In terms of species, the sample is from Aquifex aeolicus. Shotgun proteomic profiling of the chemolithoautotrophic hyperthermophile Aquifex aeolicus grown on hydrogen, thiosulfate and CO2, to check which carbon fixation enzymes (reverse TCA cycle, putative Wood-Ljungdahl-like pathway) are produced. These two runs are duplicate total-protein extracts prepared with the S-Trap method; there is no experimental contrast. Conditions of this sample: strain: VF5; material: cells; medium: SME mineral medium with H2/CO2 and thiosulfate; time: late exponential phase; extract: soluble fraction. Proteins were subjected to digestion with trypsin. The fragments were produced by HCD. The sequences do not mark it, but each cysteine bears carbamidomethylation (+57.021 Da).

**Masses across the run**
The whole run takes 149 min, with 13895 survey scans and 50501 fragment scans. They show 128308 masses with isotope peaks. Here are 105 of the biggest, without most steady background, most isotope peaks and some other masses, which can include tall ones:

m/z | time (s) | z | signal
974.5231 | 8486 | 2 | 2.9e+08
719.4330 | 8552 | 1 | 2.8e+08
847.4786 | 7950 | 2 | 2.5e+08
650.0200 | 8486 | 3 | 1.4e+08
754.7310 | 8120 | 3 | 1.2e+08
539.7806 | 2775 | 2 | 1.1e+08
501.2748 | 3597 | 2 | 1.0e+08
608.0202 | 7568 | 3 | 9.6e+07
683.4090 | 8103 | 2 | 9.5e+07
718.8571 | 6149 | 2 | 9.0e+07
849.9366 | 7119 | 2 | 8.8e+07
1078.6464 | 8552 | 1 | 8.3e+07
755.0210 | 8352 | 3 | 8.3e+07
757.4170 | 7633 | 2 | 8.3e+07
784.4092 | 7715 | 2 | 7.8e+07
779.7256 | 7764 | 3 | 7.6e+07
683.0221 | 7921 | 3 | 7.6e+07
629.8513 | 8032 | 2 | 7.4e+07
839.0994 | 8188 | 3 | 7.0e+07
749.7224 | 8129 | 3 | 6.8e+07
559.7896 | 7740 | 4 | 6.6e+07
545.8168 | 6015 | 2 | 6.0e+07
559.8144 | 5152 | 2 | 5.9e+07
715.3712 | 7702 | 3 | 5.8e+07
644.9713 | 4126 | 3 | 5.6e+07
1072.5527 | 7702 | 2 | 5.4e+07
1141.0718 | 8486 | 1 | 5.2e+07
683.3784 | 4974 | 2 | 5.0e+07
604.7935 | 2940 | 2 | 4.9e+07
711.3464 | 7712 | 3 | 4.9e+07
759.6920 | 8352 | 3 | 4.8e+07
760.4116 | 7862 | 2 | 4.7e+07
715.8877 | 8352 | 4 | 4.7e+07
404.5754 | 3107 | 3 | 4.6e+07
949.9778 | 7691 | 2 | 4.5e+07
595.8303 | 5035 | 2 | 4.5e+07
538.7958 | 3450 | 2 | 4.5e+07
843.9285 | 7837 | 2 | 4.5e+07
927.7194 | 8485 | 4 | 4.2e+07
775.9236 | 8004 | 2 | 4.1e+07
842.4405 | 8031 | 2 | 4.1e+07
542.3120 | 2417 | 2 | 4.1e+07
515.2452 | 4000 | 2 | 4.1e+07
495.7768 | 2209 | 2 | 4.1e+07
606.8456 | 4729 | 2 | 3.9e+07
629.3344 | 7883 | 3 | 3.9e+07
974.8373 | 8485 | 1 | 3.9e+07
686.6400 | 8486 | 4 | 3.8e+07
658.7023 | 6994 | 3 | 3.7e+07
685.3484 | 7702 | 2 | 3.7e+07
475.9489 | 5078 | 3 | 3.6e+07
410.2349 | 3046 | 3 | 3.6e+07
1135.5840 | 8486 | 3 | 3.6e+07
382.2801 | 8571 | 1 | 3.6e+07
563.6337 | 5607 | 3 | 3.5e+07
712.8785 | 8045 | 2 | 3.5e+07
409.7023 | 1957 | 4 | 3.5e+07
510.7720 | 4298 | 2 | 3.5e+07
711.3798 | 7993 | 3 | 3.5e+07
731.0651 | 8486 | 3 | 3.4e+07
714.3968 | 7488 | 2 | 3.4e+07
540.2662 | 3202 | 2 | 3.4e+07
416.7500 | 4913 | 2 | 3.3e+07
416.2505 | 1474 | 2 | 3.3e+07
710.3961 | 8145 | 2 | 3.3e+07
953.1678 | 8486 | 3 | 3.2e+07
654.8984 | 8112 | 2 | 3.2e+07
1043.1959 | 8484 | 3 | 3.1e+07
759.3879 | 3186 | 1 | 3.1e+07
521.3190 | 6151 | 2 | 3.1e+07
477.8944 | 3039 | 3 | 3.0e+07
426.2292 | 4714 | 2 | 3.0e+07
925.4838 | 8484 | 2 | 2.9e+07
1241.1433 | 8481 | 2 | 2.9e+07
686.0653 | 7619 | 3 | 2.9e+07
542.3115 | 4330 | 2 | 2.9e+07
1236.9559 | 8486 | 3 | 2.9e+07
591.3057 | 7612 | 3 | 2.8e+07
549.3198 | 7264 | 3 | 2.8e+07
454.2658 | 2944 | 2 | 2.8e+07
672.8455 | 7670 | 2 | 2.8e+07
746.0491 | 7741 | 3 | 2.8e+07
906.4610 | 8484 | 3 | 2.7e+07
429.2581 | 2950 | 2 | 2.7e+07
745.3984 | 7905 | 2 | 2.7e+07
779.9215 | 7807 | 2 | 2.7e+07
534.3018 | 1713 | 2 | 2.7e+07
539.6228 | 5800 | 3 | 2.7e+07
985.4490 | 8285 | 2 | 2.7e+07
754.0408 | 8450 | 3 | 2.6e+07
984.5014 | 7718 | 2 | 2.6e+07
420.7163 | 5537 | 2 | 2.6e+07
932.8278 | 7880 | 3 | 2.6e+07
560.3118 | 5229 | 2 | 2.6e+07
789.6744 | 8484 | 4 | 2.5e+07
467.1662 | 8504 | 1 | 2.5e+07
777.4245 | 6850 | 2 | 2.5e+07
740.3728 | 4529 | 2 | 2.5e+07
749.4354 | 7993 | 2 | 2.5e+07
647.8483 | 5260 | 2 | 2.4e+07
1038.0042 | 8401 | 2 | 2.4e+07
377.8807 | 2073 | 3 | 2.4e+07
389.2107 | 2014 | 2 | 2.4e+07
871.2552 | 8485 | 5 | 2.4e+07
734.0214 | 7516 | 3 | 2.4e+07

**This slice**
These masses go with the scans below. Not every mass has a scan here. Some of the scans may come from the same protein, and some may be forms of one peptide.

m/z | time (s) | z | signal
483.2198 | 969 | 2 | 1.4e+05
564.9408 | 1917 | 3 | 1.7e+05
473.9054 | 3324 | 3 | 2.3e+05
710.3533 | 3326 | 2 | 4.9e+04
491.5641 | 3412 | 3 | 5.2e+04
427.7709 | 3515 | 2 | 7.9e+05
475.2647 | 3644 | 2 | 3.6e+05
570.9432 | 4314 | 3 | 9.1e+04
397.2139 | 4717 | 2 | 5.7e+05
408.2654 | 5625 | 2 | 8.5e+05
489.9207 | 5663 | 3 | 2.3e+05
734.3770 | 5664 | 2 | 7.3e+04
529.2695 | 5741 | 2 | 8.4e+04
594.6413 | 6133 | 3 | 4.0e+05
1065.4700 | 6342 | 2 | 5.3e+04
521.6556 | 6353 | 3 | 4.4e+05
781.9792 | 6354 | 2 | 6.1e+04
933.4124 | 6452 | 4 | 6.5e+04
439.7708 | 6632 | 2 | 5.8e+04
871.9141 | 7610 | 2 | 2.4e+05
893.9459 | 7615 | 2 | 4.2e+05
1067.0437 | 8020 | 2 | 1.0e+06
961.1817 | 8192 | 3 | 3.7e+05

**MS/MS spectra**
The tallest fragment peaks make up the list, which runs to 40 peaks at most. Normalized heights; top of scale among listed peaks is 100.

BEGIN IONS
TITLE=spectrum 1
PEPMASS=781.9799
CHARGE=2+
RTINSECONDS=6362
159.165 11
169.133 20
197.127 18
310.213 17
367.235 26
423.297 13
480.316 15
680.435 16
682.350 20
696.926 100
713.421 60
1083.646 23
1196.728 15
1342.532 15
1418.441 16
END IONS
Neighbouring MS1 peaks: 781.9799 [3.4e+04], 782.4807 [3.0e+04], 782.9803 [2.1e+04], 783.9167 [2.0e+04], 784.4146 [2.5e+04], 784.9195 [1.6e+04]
Putative peptide: GIPVLLEKPPALTSK
Certainty: 90%
From: Gfo/Idh/MocA-like oxidoreductase N-terminal domain-containing protein (aq_440, O66751)
Peaks accounted for: 169.13 int PV-CO | 197.13 int PV | 310.21 int IPV | 367.24 b4 | 423.30 int IPVL | 480.32 b5 | 680.44 int PVLLEK | 696.93 y13²⁺ | 713.42 y7 | 1083.65 y10 | 1196.73 y11

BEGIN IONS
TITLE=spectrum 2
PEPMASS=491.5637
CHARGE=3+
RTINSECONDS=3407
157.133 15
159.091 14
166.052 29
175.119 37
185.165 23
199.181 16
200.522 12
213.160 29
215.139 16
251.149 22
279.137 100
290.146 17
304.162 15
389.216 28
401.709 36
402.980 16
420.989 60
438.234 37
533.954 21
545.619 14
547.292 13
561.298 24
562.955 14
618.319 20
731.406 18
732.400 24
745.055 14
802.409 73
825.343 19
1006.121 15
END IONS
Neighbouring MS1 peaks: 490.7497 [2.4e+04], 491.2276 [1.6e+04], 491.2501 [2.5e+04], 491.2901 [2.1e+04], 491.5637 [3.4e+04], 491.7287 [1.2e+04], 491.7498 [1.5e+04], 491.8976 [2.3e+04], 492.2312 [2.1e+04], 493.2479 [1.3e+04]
Putative peptide: LHEDWSSGATVDR
Certainty: 99%
From: RNA 3'-terminal phosphate cyclase (rtcA, O66884)
Peaks accounted for: 159.09 imm(W) | 175.12 y1 | 251.15 b2 | 290.15 y2 | 389.22 y3 | 561.30 y5 | 618.32 y6

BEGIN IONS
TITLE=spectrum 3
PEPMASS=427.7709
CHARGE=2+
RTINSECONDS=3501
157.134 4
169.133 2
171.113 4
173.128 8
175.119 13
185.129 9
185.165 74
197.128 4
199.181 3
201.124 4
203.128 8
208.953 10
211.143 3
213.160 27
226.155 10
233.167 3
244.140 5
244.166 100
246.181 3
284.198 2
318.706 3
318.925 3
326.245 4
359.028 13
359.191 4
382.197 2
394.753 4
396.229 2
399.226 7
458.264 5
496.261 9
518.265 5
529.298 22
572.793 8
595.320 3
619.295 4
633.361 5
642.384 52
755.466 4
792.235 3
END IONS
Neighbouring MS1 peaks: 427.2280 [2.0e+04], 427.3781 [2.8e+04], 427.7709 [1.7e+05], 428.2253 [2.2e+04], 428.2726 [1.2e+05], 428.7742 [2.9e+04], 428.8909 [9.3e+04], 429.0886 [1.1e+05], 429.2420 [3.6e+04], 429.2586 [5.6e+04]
Putative peptide: VIIAVDPK
Certainty: 99%
From: Gfo/Idh/MocA-like oxidoreductase N-terminal domain-containing protein (aq_440, O66751)
Peaks accounted for: 157.13 int IA-CO | 171.11 int AV | 185.13 int IA | 185.17 a2 | 213.16 b2 | 226.16 y2-H2O | 244.17 y2 | 284.20 int IAV | 326.25 b3 | 359.19 y3 | 399.23 int IAVD | 458.26 y4 | 529.30 y5 | 642.38 y6 | 755.47 y7

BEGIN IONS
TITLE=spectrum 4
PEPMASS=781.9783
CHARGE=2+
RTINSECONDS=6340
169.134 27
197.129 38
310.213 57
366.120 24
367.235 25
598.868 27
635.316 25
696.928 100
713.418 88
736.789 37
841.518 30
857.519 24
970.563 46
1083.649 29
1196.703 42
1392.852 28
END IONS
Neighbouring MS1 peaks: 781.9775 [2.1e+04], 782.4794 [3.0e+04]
Same precursor as scan 1 and at about the same time. The peaks in common include scan 1's b4, y7, y10 and y13²⁺.
Putative peptide: GIPVLLEKPPALTSK
Certainty: 90%
From: Gfo/Idh/MocA-like oxidoreductase N-terminal domain-containing protein (aq_440, O66751)
Peaks accounted for: 169.13 int PV-CO | 197.13 int PV | 310.21 int IPV | 367.24 b4 | 598.87 y11²⁺ | 696.93 y13²⁺ | 713.42 y7 | 841.52 y8 | 970.56 y9 | 1083.65 y10 | 1392.85 y13

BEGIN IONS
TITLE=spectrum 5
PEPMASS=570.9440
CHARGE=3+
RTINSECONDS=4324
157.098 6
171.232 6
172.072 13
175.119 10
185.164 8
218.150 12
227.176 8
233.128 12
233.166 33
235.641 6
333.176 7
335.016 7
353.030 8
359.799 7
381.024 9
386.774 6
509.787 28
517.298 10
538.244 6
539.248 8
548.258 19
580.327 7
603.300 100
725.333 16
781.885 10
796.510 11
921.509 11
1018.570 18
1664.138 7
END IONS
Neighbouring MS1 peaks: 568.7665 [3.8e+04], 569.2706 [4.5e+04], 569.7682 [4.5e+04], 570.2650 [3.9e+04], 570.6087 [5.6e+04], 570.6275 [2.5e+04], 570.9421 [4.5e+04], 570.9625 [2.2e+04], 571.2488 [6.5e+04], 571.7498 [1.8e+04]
Putative peptide: FLEDPREEDKEFR as its M+1 isotope
Certainty: 90%
From: succinate dehydrogenase (frdB1, O66828)
Peaks accounted for: 175.12 y1 | 233.17 a2 | 603.30 y9²⁺ | 725.33 y11²⁺ | 781.89 y12²⁺

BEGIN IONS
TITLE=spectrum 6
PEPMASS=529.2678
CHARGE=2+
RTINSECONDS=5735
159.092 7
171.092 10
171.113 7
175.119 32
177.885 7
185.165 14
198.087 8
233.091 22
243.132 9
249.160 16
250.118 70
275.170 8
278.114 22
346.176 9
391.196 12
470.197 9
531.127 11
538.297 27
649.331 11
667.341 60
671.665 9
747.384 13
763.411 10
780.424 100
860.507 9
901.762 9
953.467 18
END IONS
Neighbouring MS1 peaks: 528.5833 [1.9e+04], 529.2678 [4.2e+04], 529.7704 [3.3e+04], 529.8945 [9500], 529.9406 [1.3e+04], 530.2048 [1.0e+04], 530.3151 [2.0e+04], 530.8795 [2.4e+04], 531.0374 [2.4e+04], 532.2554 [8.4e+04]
Putative peptide: NYLESYLR
Certainty: 98%
From: MnmC-like methyltransferase domain-containing protein (aq_1980, O67789)
Peaks accounted for: 175.12 y1 | 243.13 int LE | 250.12 a2 | 278.11 b2 | 391.20 b3 | 538.30 y4 | 649.33 y5-H2O | 667.34 y5 | 780.42 y6

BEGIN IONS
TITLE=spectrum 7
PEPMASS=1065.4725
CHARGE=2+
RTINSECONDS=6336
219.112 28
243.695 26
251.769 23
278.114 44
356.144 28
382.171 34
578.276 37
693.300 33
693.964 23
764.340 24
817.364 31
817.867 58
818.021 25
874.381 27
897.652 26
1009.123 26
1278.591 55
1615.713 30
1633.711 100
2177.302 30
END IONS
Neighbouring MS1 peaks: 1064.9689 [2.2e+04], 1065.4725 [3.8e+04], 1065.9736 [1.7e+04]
Putative peptide: FAYNPEESGQEIADTADGSK as its M+1 isotope
Certainty: 90%
From: MnmC-like methyltransferase domain-containing protein (aq_1980, O67789)
Peaks accounted for: 219.11 b2 | 278.11 int YN | 356.14 int PEE | 382.17 b3 | 578.28 y6 | 693.30 y7 | 764.34 y8 | 817.36 y16²⁺ | 817.87 y16²⁺ isotope | 874.38 y17²⁺ | 1615.71 y16-H2O | 1633.71 y16

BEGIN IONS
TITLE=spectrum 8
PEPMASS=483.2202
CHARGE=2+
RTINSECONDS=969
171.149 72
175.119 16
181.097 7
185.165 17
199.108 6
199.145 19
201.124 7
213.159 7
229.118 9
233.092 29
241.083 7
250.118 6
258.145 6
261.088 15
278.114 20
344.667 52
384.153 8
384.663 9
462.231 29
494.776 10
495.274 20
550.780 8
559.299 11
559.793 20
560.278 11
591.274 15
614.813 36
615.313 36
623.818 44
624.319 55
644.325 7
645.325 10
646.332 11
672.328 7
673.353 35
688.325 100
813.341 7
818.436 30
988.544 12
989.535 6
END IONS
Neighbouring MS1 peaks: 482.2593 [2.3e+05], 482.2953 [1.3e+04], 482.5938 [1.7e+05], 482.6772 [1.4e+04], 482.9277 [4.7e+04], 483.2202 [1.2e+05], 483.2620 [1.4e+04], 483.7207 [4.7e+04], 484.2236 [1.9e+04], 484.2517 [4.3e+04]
Putative peptide: YNPETGER
Certainty: 98%
From: succinate dehydrogenase (frdB1, O66828)
Peaks accounted for: 175.12 y1 | 250.12 a2 | 261.09 b2-NH3 | 278.11 b2 | 344.67 y6²⁺ | 462.23 y4 | 591.27 y5 | 688.33 y6

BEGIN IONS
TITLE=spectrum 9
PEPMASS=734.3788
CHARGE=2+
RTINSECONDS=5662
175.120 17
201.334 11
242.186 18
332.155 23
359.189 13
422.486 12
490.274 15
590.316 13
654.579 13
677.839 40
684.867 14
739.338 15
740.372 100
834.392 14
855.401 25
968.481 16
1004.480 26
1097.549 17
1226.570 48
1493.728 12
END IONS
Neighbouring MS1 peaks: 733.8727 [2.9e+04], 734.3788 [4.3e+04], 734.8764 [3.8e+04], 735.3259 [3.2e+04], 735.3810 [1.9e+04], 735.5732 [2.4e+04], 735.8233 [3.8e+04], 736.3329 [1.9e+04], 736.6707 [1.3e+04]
Putative peptide: IKEEIDPSFSFR
Certainty: 99%
From: succinate dehydrogenase (frdB1, O66828)
Peaks accounted for: 175.12 y1 | 242.19 b2 | 677.84 y11²⁺ | 740.37 y6 | 855.40 y7 | 968.48 y8 | 1226.57 y10

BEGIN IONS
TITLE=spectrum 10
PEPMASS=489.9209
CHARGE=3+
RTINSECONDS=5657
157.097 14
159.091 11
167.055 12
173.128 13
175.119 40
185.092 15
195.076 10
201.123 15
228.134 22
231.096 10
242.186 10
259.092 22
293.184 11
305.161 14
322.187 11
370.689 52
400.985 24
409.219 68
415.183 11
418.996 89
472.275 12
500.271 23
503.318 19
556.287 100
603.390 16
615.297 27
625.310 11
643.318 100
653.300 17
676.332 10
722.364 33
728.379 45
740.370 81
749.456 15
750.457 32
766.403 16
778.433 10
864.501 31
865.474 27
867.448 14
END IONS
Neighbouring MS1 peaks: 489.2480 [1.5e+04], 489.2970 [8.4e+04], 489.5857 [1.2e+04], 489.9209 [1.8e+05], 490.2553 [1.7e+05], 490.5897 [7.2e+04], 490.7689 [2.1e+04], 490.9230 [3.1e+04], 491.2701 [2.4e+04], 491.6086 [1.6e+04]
The same neutral mass as scan 9, in a different charge state and at about the same time. Shared peaks include scan 9's b2, y1 and y6.
Putative peptide: IKEEIDPSFSFR
Certainty: 99%
From: succinate dehydrogenase (frdB1, O66828)
Peaks accounted for: 157.10 int PS-CO | 175.12 y1 | 185.09 int PS | 231.10 int EE-CO | 242.19 b2 | 259.09 int EE | 305.16 y2-NH3 | 322.19 y2 | 370.69 y6²⁺ | 409.22 y3 | 472.28 a4 | 500.27 b4 | 556.29 y4 | 625.31 y5-H2O | 643.32 y5 | 722.36 y6-H2O | 728.38 b6 | 740.37 y6

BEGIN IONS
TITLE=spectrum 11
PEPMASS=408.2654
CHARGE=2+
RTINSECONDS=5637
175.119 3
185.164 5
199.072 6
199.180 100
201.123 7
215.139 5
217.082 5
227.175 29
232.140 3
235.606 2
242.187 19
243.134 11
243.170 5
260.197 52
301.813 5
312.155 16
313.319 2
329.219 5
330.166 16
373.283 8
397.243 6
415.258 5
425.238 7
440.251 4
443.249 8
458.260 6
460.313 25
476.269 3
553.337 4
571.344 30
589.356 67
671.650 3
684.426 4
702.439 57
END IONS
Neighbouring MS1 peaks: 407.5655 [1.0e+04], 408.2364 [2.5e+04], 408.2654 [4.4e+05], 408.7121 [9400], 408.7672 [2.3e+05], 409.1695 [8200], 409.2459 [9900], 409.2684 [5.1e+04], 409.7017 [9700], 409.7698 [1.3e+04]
Putative peptide: ILESLKI
Certainty: 98%
From: Gfo/Idh/MocA-like oxidoreductase N-terminal domain-containing protein (aq_440, O66751)
Peaks accounted for: 199.07 int ES-H2O | 199.18 a2 | 201.12 int SL | 215.14 int LE-CO | 217.08 int ES | 227.18 b2 | 242.19 y2-H2O | 243.13 int LE | 243.17 y2-NH3 | 260.20 y2 | 312.16 int LES-H2O | 329.22 int SLK | 330.17 int LES | 373.28 y3 | 415.26 a4 | 425.24 b4-H2O | 443.25 b4 | 458.26 int ESLK | 460.31 y4 | 571.34 y5-H2O | 589.36 y5 | 684.43 b6 | 702.44 y6

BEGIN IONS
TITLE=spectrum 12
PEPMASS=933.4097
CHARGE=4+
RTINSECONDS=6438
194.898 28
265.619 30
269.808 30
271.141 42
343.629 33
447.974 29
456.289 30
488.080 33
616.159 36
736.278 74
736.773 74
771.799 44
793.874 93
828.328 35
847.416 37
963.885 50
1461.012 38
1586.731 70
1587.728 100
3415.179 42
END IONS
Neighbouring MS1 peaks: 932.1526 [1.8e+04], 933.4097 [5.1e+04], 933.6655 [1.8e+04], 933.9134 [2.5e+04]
Putative peptide: none found

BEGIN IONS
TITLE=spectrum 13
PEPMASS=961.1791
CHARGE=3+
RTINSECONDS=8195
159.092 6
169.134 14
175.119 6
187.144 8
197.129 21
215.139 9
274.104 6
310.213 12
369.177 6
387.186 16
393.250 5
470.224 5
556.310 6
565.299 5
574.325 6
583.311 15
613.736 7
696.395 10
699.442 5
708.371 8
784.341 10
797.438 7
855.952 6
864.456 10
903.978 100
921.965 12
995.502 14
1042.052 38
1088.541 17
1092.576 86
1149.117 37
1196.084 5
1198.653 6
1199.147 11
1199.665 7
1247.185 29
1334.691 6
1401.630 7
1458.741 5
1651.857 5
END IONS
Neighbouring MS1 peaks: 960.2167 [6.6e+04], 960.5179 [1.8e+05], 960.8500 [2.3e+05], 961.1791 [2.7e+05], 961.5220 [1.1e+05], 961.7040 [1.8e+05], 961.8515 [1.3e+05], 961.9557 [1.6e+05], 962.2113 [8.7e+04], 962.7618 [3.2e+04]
Putative peptide: LTGDPVITYLPSGTPVVEFTLAYNRR as its M+2 isotope
Certainty: 90%
From: Single-stranded DNA-binding protein (ssb, O66475)
Peaks accounted for: 175.12 y1 | 187.14 a2 | 197.13 b2-H2O | 215.14 b2 | 274.10 int TGD | 310.21 int PVI | 369.18 b4-H2O | 387.19 b4 | 565.30 b6-H2O | 574.33 int PVITY | 583.31 b6 | 696.40 b7 | 797.44 b8 | 903.98 y16²⁺ | 1042.05 y18²⁺ | 1092.58 y19²⁺ | 1149.12 y20²⁺ | 1198.65 y21²⁺ | 1199.15 y21²⁺ isotope | 1247.19 y22²⁺

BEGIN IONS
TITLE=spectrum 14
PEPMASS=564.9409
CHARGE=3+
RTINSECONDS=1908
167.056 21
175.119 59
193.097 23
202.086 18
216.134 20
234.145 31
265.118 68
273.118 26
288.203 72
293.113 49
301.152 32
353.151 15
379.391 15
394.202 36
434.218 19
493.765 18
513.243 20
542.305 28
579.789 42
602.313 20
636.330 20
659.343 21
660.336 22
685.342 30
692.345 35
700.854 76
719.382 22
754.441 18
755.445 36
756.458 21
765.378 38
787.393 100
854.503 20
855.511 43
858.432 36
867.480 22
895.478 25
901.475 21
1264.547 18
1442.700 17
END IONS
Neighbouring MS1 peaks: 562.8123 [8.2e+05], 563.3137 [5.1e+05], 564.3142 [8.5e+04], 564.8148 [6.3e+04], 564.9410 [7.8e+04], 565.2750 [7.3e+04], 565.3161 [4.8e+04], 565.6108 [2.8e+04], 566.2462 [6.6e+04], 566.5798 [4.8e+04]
Putative peptide: unassigned

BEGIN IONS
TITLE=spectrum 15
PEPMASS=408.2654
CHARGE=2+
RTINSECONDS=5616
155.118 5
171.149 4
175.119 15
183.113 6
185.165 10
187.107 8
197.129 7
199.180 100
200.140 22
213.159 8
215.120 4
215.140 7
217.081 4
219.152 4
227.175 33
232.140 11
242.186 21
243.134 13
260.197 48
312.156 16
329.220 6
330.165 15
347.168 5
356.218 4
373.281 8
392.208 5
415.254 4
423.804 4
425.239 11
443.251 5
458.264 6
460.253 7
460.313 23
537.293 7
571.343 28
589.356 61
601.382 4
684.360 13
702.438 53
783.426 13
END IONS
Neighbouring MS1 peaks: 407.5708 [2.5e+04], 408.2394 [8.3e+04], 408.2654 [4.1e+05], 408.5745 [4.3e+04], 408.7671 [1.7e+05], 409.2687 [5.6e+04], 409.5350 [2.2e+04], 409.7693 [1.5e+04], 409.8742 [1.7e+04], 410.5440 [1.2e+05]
Same precursor as scan 11 and at about the same time. Shared peaks include that scan's b2, b4, y2, y3, y4, y5 and y6.
Putative peptide: ILESLKI
Certainty: 98%
From: Gfo/Idh/MocA-like oxidoreductase N-terminal domain-containing protein (aq_440, O66751)
Peaks accounted for: 199.18 a2 | 215.14 int LE-CO | 217.08 int ES | 227.18 b2 | 242.19 y2-H2O | 243.13 int LE | 260.20 y2 | 312.16 int LES-H2O | 329.22 int SLK | 330.17 int LES | 356.22 b3 | 373.28 y3 | 415.25 a4 | 425.24 b4-H2O | 443.25 b4 | 458.26 int ESLK | 460.31 y4 | 571.34 y5-H2O | 589.36 y5 | 702.44 y6

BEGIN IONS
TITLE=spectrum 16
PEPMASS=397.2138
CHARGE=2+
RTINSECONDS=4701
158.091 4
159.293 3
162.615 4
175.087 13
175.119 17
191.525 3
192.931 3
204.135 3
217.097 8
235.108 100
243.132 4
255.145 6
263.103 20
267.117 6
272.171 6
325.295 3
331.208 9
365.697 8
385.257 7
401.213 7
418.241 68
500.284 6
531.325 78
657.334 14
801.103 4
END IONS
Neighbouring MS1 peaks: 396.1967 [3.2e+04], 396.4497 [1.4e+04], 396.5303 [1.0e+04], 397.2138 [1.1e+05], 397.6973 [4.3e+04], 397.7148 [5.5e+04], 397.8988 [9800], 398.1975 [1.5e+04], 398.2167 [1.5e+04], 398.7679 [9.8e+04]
Putative peptide: DFLSGVR
Certainty: 99%
From: Gfo/Idh/MocA-like oxidoreductase N-terminal domain-containing protein (aq_440, O66751)
Peaks accounted for: 158.09 y1-NH3 | 175.12 y1 | 235.11 a2 | 263.10 b2 | 331.21 y3 | 401.21 y4-NH3 | 418.24 y4 | 531.33 y5

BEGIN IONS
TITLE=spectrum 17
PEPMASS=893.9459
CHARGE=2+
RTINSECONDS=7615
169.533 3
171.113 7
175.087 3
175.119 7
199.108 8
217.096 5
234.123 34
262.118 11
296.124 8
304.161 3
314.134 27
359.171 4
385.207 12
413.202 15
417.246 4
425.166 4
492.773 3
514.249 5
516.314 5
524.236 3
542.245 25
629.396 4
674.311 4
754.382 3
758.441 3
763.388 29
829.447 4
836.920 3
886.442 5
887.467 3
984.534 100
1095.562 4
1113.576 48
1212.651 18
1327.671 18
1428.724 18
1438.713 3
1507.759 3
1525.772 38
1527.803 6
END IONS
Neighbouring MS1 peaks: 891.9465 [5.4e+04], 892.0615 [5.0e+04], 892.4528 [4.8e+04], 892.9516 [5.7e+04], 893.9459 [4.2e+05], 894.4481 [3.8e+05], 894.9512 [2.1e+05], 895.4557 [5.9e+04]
Putative peptide: NFPTDVEPEEIVIER
Certainty: 99%
From: Gfo/Idh/MocA-like oxidoreductase N-terminal domain-containing protein (aq_440, O66751)
Peaks accounted for: 171.11 int PT-CO | 175.12 y1 | 199.11 int PT | 234.12 a2 | 262.12 b2 | 296.12 int PTD-H2O | 304.16 y2 | 314.13 int PTD | 359.17 b3 | 413.20 int PTDV | 417.25 y3 | 492.77 y8²⁺ | 516.31 y4 | 542.25 int PTDVE | 629.40 y5 | 674.31 b6 | 754.38 y13-H2O²⁺ | 758.44 y6 | 763.39 y13²⁺ | 836.92 y14²⁺ | 984.53 y8 | 1095.56 y9-H2O | 1113.58 y9 | 1212.65 y10 | 1327.67 y11 | 1428.72 y12 | 1507.76 y13-H2O | 1525.77 y13

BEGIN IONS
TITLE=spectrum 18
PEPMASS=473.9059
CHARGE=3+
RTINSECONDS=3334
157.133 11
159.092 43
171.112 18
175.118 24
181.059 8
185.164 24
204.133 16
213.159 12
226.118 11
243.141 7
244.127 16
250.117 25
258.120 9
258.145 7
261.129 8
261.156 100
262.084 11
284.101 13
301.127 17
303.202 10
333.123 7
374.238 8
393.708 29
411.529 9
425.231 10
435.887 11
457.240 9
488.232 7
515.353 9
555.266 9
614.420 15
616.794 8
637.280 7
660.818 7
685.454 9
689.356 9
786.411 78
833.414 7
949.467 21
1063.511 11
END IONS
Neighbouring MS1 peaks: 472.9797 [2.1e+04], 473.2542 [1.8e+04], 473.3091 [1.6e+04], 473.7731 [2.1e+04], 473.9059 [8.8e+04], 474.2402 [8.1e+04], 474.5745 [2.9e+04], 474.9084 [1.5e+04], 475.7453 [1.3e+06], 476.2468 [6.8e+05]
Putative peptide: VAWNYPEEQKR
Certainty: 99%
From: Gfo/Idh/MocA-like oxidoreductase N-terminal domain-containing protein (aq_440, O66751)
Peaks accounted for: 159.09 imm(W) | 171.11 b2 | 175.12 y1 | 393.71 y6²⁺ | 660.82 y10²⁺ | 689.36 y5 | 786.41 y6 | 949.47 y7 | 1063.51 y8

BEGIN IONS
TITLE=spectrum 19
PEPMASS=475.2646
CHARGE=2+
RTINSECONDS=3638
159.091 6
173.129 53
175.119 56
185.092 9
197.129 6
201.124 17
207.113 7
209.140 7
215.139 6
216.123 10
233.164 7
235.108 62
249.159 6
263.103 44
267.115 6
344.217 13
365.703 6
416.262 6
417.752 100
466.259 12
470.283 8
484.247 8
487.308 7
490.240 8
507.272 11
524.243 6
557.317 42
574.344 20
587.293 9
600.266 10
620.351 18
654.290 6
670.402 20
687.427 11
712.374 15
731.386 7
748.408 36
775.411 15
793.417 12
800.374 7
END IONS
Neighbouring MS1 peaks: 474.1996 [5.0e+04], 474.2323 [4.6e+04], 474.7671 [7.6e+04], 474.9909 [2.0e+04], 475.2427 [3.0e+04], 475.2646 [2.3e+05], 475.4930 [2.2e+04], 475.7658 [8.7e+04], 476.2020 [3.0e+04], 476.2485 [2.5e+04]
Relative to scan 16, the neutral mass is about 156.10 Da heavier. Recurring here: that scan's b2 and y1. Moved by the same mass: that scan's y3 to 487.31 (y4 here), y4 to 574.34 (y5 here), y5 to 687.43 (y6 here).
Putative peptide: DFLSGVRR
Certainty: 99%
From: Gfo/Idh/MocA-like oxidoreductase N-terminal domain-containing protein (aq_440, O66751)
Peaks accounted for: 173.13 int LS-CO | 175.12 y1 | 201.12 int LS | 235.11 a2 | 263.10 b2 | 344.22 y6²⁺ | 417.75 y7²⁺ | 466.26 p-H2O²⁺ | 470.28 y4-NH3 | 487.31 y4 | 557.32 y5-NH3 | 574.34 y5 | 670.40 y6-NH3 | 687.43 y6 | 775.41 b7

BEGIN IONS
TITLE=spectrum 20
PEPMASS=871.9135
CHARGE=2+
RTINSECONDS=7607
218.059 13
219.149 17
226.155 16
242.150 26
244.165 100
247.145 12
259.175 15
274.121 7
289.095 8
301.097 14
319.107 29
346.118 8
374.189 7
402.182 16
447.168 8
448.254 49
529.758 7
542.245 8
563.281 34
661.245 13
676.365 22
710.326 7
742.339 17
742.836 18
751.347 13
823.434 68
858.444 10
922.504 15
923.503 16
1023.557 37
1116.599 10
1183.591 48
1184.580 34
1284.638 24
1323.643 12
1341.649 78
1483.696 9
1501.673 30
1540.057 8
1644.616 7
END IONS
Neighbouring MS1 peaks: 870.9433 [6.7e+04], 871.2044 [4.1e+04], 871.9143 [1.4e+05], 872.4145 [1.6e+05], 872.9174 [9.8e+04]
Putative peptide: AGICGTCTVFIDGFPK
Certainty: 99%
From: succinate dehydrogenase (frdB1, O66828)
Peaks accounted for: 218.06 int CG | 219.15 int VF-CO | 226.16 y2-H2O | 242.15 b3 | 244.17 y2 | 247.15 int VF | 274.12 int IC | 301.10 int CGT-H2O | 319.11 int CGT | 402.18 b4 | 448.25 y4 | 542.25 b6-H2O | 563.28 y5 | 676.37 y6 | 742.34 y13-H2O²⁺ | 742.84 y13-NH3²⁺ | 751.35 y13²⁺ | 823.43 y7 | 922.50 y8 | 923.50 y8 isotope | 1023.56 y9 | 1183.59 y10 | 1284.64 y11 | 1323.64 y12-H2O | 1341.65 y12 | 1501.67 y13

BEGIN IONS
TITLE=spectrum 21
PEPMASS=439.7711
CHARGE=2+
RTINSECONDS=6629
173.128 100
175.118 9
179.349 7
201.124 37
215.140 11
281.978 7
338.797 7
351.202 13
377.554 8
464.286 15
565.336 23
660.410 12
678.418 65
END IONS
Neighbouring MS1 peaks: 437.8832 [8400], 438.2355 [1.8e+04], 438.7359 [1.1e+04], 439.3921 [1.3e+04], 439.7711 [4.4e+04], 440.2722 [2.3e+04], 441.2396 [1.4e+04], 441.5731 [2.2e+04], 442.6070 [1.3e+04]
Putative peptide: SLLTLGFK
Certainty: 99%
From: MnmC-like methyltransferase domain-containing protein (aq_1980, O67789)
Peaks accounted for: 173.13 a2 | 201.12 b2 | 215.14 int LT | 351.20 y3 | 464.29 y4 | 565.34 y5 | 660.41 y6-H2O | 678.42 y6

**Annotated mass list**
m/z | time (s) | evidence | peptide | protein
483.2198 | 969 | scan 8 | YNPETGER | frdB1
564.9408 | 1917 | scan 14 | unknown | -
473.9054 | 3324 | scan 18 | VAWNYPEEQKR | Gfo/Idh/MocA-like oxidoreductase N-terminal domain-containing protein (O66751)
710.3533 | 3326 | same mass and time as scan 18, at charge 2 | VAWNYPEEQKR | Gfo/Idh/MocA-like oxidoreductase N-terminal domain-containing protein (O66751)
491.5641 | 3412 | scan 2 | LHEDWSSGATVDR | rtcA
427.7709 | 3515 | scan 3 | VIIAVDPK | Gfo/Idh/MocA-like oxidoreductase N-terminal domain-containing protein (O66751)
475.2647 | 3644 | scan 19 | DFLSGVRR | Gfo/Idh/MocA-like oxidoreductase N-terminal domain-containing protein (O66751)
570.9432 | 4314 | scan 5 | FLEDPREEDKEFR as its M+1 isotope | frdB1
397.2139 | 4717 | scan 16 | DFLSGVR | Gfo/Idh/MocA-like oxidoreductase N-terminal domain-containing protein (O66751)
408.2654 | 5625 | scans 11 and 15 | ILESLKI | Gfo/Idh/MocA-like oxidoreductase N-terminal domain-containing protein (O66751)
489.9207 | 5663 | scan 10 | IKEEIDPSFSFR | frdB1
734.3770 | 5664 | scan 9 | IKEEIDPSFSFR | frdB1
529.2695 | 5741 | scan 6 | NYLESYLR | MnmC-like methyltransferase domain-containing protein (O67789)
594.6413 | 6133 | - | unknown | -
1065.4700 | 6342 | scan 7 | FAYNPEESGQEIADTADGSK as its M+1 isotope | MnmC-like methyltransferase domain-containing protein (O67789)
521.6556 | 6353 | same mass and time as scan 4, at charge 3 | GIPVLLEKPPALTSK | Gfo/Idh/MocA-like oxidoreductase N-terminal domain-containing protein (O66751)
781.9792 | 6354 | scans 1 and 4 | GIPVLLEKPPALTSK | Gfo/Idh/MocA-like oxidoreductase N-terminal domain-containing protein (O66751)
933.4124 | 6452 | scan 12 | unknown | -
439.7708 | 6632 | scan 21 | SLLTLGFK | MnmC-like methyltransferase domain-containing protein (O67789)
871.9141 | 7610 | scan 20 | AGICGTCTVFIDGFPK | frdB1
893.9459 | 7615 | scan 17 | NFPTDVEPEEIVIER | Gfo/Idh/MocA-like oxidoreductase N-terminal domain-containing protein (O66751)
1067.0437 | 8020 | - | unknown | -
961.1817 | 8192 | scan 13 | LTGDPVITYLPSGTPVVEFTLAYNRR as its M+2 isotope | ssb

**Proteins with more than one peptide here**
- Scans 1, 3, 4, 11, 15, 16, 17, 18 and 19: 7 peptides of Gfo/Idh/MocA-like oxidoreductase N-terminal domain-containing protein (aq_440, O66751). These scans cover residues 58-65, 78-92, 117-131, 187-197, 238-245 and 258-264 of its 264 residues.
- Scans 5, 8, 9, 10 and 20: 4 peptides of succinate dehydrogenase (frdB1, O66828). These scans cover residues 13-20, 42-53, 58-73 and 175-187 of its 230 residues.
- Scans 6, 7 and 21: 3 peptides of MnmC-like methyltransferase domain-containing protein (aq_1980, O67789). These scans cover residues 9-16, 37-56 and 234-241 of its 308 residues.